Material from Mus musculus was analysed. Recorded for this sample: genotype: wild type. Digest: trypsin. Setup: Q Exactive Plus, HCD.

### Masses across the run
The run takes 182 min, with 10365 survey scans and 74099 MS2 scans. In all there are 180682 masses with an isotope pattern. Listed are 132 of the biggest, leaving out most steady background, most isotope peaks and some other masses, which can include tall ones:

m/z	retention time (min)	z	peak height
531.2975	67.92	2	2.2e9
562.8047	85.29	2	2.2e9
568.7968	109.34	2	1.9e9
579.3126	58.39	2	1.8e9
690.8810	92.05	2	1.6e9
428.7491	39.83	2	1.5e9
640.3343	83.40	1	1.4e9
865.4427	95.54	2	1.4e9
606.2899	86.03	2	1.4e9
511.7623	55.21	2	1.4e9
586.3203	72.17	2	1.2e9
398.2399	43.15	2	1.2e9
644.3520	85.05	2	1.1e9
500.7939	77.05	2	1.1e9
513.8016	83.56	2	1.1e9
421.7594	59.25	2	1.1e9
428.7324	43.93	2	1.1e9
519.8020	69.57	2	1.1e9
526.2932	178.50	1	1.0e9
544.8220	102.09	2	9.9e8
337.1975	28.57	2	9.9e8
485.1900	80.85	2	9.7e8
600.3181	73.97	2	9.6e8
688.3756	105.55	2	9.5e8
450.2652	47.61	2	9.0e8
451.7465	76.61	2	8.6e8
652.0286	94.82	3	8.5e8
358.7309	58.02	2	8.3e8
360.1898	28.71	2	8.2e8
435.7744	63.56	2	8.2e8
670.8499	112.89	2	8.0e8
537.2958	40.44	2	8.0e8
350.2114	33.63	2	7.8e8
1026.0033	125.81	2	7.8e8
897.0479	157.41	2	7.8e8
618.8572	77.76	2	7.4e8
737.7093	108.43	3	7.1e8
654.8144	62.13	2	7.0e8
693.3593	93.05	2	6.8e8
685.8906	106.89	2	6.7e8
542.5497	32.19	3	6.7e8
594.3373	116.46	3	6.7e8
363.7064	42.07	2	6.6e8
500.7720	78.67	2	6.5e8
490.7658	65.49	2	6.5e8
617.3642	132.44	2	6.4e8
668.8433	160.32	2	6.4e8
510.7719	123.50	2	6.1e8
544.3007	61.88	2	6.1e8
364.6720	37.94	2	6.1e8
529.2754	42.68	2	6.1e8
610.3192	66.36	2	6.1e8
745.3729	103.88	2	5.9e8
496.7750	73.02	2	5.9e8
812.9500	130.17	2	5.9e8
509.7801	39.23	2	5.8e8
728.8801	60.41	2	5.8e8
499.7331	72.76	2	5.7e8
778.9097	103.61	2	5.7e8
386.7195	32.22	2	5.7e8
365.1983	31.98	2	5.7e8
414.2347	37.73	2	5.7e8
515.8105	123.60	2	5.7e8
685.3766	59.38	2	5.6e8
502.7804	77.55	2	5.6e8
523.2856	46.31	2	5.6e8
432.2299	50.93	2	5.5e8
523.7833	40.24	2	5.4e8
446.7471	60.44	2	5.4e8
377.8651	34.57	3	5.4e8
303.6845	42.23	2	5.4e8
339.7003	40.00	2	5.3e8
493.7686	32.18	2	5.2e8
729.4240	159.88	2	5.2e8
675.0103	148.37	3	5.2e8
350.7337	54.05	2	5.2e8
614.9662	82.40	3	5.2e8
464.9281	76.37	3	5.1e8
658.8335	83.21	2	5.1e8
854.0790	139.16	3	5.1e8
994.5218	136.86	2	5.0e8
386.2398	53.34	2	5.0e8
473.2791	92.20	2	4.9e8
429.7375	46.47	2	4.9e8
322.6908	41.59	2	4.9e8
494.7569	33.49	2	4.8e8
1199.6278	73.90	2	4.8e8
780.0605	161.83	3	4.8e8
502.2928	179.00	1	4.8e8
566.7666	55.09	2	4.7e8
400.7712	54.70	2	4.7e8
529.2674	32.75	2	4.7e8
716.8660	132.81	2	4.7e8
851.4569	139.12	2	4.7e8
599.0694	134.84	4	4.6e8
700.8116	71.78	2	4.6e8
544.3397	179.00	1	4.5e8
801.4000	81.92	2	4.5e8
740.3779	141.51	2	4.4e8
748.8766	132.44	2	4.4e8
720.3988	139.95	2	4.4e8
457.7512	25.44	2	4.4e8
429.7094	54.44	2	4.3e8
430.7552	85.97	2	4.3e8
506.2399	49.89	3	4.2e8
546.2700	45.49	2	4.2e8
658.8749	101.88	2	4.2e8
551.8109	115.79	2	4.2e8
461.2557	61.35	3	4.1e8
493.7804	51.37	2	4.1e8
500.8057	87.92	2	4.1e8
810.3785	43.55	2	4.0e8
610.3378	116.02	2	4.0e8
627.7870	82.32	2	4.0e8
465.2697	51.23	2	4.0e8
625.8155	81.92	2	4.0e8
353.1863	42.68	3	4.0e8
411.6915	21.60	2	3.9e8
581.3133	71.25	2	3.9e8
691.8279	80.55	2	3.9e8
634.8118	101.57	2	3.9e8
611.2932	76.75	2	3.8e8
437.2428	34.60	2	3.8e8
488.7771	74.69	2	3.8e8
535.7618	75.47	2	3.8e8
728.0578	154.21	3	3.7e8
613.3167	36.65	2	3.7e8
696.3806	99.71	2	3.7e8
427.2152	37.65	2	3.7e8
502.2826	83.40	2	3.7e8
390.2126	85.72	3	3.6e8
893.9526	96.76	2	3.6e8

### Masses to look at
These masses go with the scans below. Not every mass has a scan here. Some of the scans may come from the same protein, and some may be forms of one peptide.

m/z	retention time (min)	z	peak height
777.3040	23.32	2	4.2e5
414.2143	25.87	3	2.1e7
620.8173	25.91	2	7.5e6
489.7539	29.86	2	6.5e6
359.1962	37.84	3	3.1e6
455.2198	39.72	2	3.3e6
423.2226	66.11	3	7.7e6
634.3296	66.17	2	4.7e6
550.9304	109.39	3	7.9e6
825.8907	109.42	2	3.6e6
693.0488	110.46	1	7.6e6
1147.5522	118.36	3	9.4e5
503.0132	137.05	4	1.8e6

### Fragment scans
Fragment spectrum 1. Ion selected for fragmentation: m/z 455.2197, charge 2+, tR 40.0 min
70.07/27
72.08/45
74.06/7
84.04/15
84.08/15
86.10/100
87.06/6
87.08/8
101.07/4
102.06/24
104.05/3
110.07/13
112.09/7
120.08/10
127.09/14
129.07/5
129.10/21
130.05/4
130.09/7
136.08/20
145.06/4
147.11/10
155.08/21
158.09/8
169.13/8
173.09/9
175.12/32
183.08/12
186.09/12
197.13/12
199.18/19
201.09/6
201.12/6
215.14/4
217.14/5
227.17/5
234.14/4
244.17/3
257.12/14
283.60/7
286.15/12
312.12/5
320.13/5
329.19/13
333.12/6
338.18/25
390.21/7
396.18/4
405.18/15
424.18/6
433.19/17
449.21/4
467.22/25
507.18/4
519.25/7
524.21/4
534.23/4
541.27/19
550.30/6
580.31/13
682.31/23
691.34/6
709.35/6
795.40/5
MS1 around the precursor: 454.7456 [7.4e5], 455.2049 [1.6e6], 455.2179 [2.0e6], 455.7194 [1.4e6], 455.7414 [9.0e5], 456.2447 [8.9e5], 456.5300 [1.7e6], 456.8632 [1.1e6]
Plausible peptides:
- EAEIEYR - 0.99
Protein: Proton-coupled zinc antiporter SLC30A9, mitochondrial (Slc30a9, Q5IRJ6)
Identified fragments: 86.10 imm(L/I), 175.12 y(1), 467.22 y(3), 338.18 y(2), 102.06 a(1), 136.08 imm(Y), 84.04 imm(E-H2O), 580.31 y(4), 183.08 b(2)-H2O, 173.09 a(2), 158.09 y(1)-NH3, 112.09 imm(R-NH3), 709.35 y(5), 201.09 b(2), 691.34 y(5)-H2O, 312.12 b(3)-H2O, 449.21 y(3)-H2O

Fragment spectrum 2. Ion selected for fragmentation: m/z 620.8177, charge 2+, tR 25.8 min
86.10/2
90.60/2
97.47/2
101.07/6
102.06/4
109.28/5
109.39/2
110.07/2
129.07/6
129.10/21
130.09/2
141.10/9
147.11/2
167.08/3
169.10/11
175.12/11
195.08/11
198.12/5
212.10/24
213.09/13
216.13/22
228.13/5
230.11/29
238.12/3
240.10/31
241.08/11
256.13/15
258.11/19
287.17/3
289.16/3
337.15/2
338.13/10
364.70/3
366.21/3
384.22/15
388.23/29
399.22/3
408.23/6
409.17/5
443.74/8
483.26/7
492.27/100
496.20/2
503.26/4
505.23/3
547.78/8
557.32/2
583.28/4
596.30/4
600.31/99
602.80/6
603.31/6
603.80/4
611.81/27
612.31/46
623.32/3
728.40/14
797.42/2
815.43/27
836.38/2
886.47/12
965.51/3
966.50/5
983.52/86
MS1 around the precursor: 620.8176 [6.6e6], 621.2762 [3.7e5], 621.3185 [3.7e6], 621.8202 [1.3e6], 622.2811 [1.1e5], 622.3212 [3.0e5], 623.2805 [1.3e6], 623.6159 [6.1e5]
Plausible peptides:
- QEPASKPDVNR - 0.99
Protein: Proline-rich transmembrane protein 2 (Prrt2, E9PUL5)
Identified fragments: 492.27 y(9)++, 600.31 y(5), 983.52 y(9), 612.31 precursor-NH3++, 240.10 b(2)-H2O, 388.23 y(3), 230.11 a(2), 815.43 y(7), 611.81 precursor-H2O++, 216.13 SK internal, 258.11 b(2), 384.22 PASK internal, 256.13 PAS internal, 728.40 y(6), 213.09 PD internal, 886.47 y(8), 175.12 y(1), 241.08 b(2)-NH3, 169.10 PA internal, 338.13 b(3)-NH3, 141.10 PA-CO internal, 547.78 y(10)-H2O++, 443.74 y(8)++, 483.26 y(9)-H2O++, 408.23 y(7)++, 101.07 a(1), 966.50 y(9)-NH3, 409.17 b(4)-NH3, 198.12 SK-H2O internal, 503.26 y(4), 583.28 y(5)-NH3, 102.06 imm(E), 596.30 PASKPD internal, 238.12 PAS-H2O internal, 364.70 y(6)++, 289.16 y(2), 287.17 ASK internal, 399.22 y(7)-H2O++, 623.32 b(6)-H2O, 965.51 y(9)-H2O, 797.42 y(7)-H2O, 496.20 b(5)-NH3, 337.15 b(3)-H2O, 836.38 b(8)-NH3

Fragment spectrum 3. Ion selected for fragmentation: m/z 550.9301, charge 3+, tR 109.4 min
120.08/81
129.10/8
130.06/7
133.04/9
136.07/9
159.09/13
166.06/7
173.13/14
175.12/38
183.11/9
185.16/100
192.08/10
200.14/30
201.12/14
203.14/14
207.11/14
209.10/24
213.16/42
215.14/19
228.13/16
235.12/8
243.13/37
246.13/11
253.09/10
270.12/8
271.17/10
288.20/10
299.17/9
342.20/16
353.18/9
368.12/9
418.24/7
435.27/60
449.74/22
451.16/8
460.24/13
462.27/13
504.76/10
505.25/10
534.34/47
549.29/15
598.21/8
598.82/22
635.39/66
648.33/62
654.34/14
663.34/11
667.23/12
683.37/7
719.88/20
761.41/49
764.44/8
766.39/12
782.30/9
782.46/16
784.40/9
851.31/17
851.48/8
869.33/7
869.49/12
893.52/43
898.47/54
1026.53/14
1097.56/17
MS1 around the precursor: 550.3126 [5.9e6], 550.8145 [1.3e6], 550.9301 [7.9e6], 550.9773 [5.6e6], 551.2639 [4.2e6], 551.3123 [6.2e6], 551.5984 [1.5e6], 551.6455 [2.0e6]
Plausible peptides:
- SPHDDTESFTVFLR - 0.99
Protein: Proton-coupled zinc antiporter SLC30A9, mitochondrial (Slc30a9, Q5IRJ6)
Identified fragments: 120.08 imm(F), 635.39 y(5), 435.27 y(3), 534.34 y(4), 175.12 y(1), 851.31 b(8)-H2O, 782.46 y(6), 869.49 y(7), 271.17 y(2)-NH3, 288.20 y(2), 368.12 HDD internal, 782.30 b(7), 851.48 y(7)-H2O, 764.44 y(6)-H2O, 869.33 b(8), 418.24 y(3)-NH3
Probable second peptide in the scan: LVLEVAQHLGESTVR (3+), giving 213.16 b(2), 462.27 y(4), 648.33 y(6), 761.41 y(7), 898.47 y(8), 1026.53 y(9)

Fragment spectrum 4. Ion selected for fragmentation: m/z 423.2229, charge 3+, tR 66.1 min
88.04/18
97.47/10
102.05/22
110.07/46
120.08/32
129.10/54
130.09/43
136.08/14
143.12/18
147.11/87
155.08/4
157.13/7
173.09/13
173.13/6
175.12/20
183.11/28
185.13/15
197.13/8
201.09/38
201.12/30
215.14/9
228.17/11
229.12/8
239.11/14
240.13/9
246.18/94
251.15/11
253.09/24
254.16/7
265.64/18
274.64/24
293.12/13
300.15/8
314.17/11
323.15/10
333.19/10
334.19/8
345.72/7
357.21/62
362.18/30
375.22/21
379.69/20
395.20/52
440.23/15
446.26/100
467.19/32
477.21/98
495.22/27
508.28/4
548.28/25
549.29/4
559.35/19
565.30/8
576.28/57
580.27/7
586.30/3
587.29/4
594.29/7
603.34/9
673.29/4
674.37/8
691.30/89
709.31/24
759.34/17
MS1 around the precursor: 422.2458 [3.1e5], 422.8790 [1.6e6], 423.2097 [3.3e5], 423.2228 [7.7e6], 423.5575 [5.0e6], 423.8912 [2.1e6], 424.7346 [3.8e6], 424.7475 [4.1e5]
Plausible peptides:
- ELHDVDLAEVK - 0.99
Protein: Protein NDRG1 (Ndrg1, Q62433)
Identified fragments: 446.26 y(4), 477.21 b(4)-H2O, 246.18 y(2), 691.30 b(6)-H2O, 147.11 y(1), 357.21 y(3)-H2O, 576.28 b(5)-H2O, 129.10 y(1)-H2O, 110.07 imm(H), 130.09 y(1)-NH3, 201.09 AE internal, 467.19 HDVD internal, 362.18 b(3)-H2O, 201.12 DL-CO internal, 495.22 b(4), 253.09 HD internal, 709.31 b(6), 102.05 a(1), 375.22 y(3), 559.35 y(5), 88.04 imm(D), 185.13 LA internal, 239.11 b(4)-H2O++, 173.09 AE-CO internal, 251.15 LH internal, 228.17 y(2)-H2O, 314.17 LAE internal, 215.14 a(2), 674.37 y(6), 300.15 DLA internal, 229.12 DL internal, 157.13 LA-CO internal, 594.29 b(5)

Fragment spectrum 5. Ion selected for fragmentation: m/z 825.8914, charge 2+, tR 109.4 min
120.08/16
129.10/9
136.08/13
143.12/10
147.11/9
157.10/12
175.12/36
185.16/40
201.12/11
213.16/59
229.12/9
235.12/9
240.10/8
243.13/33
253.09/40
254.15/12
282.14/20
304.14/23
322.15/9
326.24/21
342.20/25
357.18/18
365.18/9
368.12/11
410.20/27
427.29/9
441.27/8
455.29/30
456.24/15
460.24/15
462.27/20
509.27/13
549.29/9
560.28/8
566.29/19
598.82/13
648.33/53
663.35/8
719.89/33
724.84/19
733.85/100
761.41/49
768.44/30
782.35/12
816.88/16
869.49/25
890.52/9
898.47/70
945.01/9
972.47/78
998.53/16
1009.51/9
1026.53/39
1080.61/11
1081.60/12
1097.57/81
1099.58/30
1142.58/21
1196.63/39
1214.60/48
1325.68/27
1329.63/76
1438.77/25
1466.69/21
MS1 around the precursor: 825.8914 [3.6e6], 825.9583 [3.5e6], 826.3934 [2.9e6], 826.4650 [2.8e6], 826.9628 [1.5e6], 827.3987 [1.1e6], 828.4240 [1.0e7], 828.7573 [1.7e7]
Plausible peptides:
- SPHDDTESFTVFLR - 0.99
Protein: Proton-coupled zinc antiporter SLC30A9, mitochondrial (Slc30a9, Q5IRJ6)
Identified fragments: 733.85 y(12)++, 1329.63 y(11), 1214.60 y(10), 175.12 y(1), 1099.58 y(9), 869.49 y(7), 304.14 b(3)-H2O, 1466.69 y(12), 724.84 y(12)-H2O++, 120.08 imm(F), 998.53 y(8), 157.10 a(2), 368.12 HDD internal, 322.15 b(3)
Probable second peptide in the scan: LVLEVAQHLGESTVR (2+), giving 213.16 b(2), 326.24 b(3), 455.29 b(4), 462.27 y(4), 648.33 y(6), 761.41 y(7), 898.47 y(8), 1026.53 y(9), 1097.57 y(10), 1196.63 y(11), 1325.68 y(12), 1438.77 y(13)

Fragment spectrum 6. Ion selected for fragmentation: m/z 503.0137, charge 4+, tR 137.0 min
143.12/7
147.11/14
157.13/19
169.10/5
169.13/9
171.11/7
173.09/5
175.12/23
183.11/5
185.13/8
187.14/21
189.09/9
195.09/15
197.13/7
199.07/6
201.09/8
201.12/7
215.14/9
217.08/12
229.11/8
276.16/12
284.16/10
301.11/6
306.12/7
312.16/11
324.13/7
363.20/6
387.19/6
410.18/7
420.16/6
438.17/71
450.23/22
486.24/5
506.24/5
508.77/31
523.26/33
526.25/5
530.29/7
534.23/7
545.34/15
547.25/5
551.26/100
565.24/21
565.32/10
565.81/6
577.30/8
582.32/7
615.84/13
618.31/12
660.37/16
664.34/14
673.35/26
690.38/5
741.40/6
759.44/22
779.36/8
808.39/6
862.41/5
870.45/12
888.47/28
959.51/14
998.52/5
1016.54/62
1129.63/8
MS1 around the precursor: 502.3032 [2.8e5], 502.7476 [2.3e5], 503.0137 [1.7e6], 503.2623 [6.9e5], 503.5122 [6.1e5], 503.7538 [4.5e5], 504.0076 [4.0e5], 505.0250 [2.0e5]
Plausible peptides:
- HGENIIDTLGAEVDRLEK - 0.99
Protein: Proton-coupled zinc antiporter SLC30A9, mitochondrial (Slc30a9, Q5IRJ6)
Identified fragments: 551.26 b(5), 438.17 b(4), 1016.54 y(9), 523.26 a(5), 508.77 y(9)++, 888.47 y(7), 673.35 y(12)++, 759.44 y(6), 187.14 TL-CO internal, 660.37 y(5), 545.34 y(4), 195.09 b(2), 147.11 y(1), 959.51 y(8), 664.34 b(6), 615.84 y(11)++, 217.08 DT internal, 565.32 y(10)++, 215.14 TL internal, 189.09 DT-CO internal, 201.09 AE internal, 1129.63 y(10), 779.36 b(7), 143.12 LG-CO internal, 306.12 b(3)-H2O, 324.13 b(3), 171.11 LG internal, 534.23 b(5)-NH3, 197.13 TL-H2O internal, 410.18 a(4), 420.16 b(4)-H2O, 199.07 DT-H2O internal, 301.11 GEN internal, 387.19 DTLG internal, 998.52 y(9)-H2O, 173.09 AE-CO internal, 862.41 b(8)-H2O

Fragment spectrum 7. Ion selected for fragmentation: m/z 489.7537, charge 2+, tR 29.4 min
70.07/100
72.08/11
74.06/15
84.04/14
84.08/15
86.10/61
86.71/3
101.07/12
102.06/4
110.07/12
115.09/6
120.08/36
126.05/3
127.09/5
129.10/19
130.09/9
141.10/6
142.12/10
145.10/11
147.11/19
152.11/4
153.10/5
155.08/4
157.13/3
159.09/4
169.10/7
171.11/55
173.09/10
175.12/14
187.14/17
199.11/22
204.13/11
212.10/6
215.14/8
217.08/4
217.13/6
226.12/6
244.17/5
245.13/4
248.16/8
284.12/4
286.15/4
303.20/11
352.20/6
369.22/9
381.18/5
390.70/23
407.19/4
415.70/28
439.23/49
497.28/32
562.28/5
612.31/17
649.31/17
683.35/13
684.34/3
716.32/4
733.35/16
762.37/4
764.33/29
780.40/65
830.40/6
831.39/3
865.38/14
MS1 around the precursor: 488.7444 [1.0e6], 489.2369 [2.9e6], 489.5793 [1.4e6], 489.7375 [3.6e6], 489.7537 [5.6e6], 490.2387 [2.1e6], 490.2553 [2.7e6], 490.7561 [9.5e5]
Plausible peptides:
- TPPAN[+0.9840]GAPPR - 0.99
Protein: Proline-rich transmembrane protein 2 (Prrt2, E9PUL5)
Identified fragments: 70.07 imm(P), 780.40 y(8), 171.11 a(2), 439.23 y(9)++, 497.28 y(5), 390.70 y(8)++, 199.11 b(2), 612.31 y(6), 74.06 a(1), 175.12 y(1), 683.35 y(7), 369.22 y(3), 169.10 PA internal, 141.10 PA-CO internal, 226.12 GAP internal, 352.20 y(3)-NH3, 381.18 PPAN[+0.9840] internal, 284.12 PAN[+0.9840] internal

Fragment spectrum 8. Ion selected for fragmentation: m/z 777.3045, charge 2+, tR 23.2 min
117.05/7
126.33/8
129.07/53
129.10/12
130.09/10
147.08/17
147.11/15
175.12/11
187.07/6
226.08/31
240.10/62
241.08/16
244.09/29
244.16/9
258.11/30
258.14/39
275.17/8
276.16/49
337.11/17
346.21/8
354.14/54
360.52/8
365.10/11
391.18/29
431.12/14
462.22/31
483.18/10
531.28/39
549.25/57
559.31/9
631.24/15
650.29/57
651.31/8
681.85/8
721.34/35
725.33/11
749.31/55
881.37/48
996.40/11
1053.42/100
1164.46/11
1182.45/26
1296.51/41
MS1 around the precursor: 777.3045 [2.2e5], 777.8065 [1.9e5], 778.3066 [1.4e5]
Plausible peptides:
- EQNEGDC[+57.0215]ATSAN[+0.9840]EK - 0.99
Protein: Large ribosomal subunit protein uL10m (Mrpl10, Q3TBW2)
Identified fragments: 1053.42 y(10), 240.10 b(2)-H2O, 549.25 y(5), 650.29 y(6), 354.14 b(3)-H2O, 276.16 y(2), 881.37 y(8), 1296.51 y(12), 258.14 y(2)-H2O, 721.34 y(7), 462.22 y(4), 226.08 NE-H2O internal, 258.11 b(2), 391.18 y(3), 244.09 NE internal, 1182.45 y(11), 241.08 b(2)-NH3, 147.11 y(1), 129.10 y(1)-H2O, 996.40 y(9), 130.09 y(1)-NH3, 483.18 b(4)-H2O, 187.07 EG internal

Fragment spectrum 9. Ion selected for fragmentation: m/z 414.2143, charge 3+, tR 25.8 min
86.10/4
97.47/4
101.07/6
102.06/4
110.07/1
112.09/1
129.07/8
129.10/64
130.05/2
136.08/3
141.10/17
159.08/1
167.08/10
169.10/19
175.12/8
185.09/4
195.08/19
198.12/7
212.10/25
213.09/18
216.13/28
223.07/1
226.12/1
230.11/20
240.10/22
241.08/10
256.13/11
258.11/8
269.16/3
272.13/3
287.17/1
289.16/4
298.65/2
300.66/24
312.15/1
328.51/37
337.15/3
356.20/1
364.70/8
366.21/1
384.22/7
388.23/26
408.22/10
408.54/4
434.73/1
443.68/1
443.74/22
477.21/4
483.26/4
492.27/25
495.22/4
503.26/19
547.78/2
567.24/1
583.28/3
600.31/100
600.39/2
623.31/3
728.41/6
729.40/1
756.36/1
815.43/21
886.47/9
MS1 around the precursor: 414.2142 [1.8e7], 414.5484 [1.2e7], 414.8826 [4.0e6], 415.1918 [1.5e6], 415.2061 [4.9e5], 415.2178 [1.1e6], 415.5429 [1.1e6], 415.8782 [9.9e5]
The same neutral mass as scan 2, in a different charge state and at about the same time. Recurring here: that scan's y(5), y(6), y(6)++, y(7), y(7)++, y(8), y(8)++ and y(9)++.
Plausible peptides:
- QEPASKPDVNR - 0.99
Protein: Proline-rich transmembrane protein 2 (Prrt2, E9PUL5)
Identified fragments: 600.31 y(5), 328.51 y(9)+++, 216.13 SK internal, 388.23 y(3), 492.27 y(9)++, 300.66 y(5)++, 443.74 y(8)++, 240.10 b(2)-H2O, 815.43 y(7), 230.11 a(2), 169.10 PA internal, 503.26 y(4), 213.09 PD internal, 141.10 PA-CO internal, 256.13 PAS internal, 408.22 y(7)++, 241.08 b(2)-NH3, 886.47 y(8), 364.70 y(6)++, 258.11 b(2), 175.12 y(1), 384.22 PASK internal, 198.12 SK-H2O internal, 101.07 a(1), 728.41 y(6), 289.16 y(2), 102.06 imm(E), 483.26 y(9)-H2O++, 185.09 PD-CO internal, 495.22 b(5)-H2O, 337.15 b(3)-H2O, 269.16 ASK-H2O internal, 272.13 y(2)-NH3, 623.31 b(6)-H2O, 583.28 y(5)-NH3, 547.78 y(10)-H2O++, 434.73 y(8)-H2O++, 112.09 imm(R-NH3), 312.15 PDV internal, 287.17 ASK internal, 159.08 AS internal, 356.20 y(6)-NH3++

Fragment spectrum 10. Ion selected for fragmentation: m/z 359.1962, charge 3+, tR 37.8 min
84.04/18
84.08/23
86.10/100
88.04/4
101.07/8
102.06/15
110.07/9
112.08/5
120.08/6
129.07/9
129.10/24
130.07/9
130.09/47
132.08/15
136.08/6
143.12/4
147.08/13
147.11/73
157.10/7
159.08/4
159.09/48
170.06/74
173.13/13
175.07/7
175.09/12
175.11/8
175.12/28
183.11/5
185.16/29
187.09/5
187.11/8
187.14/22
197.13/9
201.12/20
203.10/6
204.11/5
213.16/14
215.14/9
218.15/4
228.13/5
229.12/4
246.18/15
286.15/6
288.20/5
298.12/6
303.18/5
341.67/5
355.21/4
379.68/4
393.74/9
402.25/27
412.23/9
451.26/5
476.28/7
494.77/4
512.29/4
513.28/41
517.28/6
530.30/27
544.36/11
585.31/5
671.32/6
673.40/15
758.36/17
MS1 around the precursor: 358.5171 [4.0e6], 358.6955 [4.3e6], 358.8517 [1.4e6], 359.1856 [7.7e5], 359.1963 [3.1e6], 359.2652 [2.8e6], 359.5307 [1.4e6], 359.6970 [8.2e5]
Plausible peptides:
- SSDLEQLRK - 0.99
Protein: Proton-coupled zinc antiporter SLC30A9, mitochondrial (Slc30a9, Q5IRJ6)
Identified fragments: 86.10 imm(L/I), 147.11 y(1), 130.09 y(1)-NH3, 129.10 y(1)-H2O, 84.08 imm(K-NH3), 84.04 imm(E-H2O), 102.06 imm(E), 673.40 y(5), 147.08 a(2), 544.36 y(4), 393.74 y(6)++, 101.07 imm(Q), 175.07 b(2), 451.26 y(7)++, 494.77 y(8)++, 88.04 imm(D)

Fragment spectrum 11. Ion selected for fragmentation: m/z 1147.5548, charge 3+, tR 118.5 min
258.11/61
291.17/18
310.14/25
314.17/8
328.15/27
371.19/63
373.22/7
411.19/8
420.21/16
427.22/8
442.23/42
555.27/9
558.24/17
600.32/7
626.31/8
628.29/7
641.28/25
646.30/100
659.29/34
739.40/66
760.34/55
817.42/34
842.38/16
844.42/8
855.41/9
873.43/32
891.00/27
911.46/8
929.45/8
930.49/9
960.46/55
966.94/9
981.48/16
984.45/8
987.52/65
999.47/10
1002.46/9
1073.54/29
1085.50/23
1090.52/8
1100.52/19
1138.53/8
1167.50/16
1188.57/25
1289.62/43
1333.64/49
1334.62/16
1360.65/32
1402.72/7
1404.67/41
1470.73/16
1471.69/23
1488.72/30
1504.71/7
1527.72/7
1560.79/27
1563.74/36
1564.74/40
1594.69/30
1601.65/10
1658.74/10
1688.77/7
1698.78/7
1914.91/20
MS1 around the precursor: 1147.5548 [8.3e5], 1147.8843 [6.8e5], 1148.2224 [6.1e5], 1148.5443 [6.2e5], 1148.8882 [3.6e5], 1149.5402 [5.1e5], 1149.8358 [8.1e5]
Plausible peptides:
- [+57.0215]-AELAPETTETPVETPETVQATDLSLNPEEGSK - 0.70
Protein: Proline-rich transmembrane protein 2 (Prrt2, E9PUL5), if the peptide is right
Identified fragments: 646.30 y(6), 371.19 b(3), 258.11 b(2), 760.34 y(7), 960.46 y(9), 1289.62 y(12), 442.23 b(4), 659.29 PETTET internal, 1360.65 y(13), 873.43 y(8), 1488.72 y(14), 1073.54 y(10), 328.15 PET internal, 310.14 PET-H2O internal, 1188.57 y(11), 1471.69 y(14)-NH3, 1100.52 b(10), 291.17 y(3), 558.24 PETTE internal, 420.21 y(4), 999.47 b(9), 855.41 y(8)-H2O, 555.27 PETVQ internal, 427.22 ETPV internal, 626.31 PETVQA internal, 314.17 ELA internal, 628.29 y(6)-H2O

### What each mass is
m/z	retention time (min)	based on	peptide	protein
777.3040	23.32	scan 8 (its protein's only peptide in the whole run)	EQNEGDC[+57.0215]ATSAN[+0.9840]EK	Mrpl10 (rests on one peptide)
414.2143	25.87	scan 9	QEPASKPDVNR	Prrt2
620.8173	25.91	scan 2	QEPASKPDVNR	Prrt2
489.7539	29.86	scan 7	TPPAN[+0.9840]GAPPR	Prrt2
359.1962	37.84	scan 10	SSDLEQLRK	Slc30a9
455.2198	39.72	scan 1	EAEIEYR	Slc30a9
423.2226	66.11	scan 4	ELHDVDLAEVK	Ndrg1
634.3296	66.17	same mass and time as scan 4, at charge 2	ELHDVDLAEVK	Ndrg1
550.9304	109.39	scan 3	SPHDDTESFTVFLR	Slc30a9
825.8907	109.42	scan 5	SPHDDTESFTVFLR	Slc30a9
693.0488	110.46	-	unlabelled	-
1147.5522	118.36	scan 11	[+57.0215]-AELAPETTETPVETPETVQATDLSLNPEEGSK (uncertain)	Prrt2, if the peptide is right
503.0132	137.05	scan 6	HGENIIDTLGAEVDRLEK	Slc30a9

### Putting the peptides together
- Scans 1, 3, 5, 6 and 10: 4 peptides of Proton-coupled zinc antiporter SLC30A9, mitochondrial (Slc30a9, Q5IRJ6). These scans cover residues 143-151, 156-169, 195-201 and 533-550 of its 567 residues.
- Scans 2, 7 and 9: 2 peptides of Proline-rich transmembrane protein 2 (Prrt2, E9PUL5). These scans cover residues 108-118 and 214-223 of its 346 residues. Scan 11 may belong here too.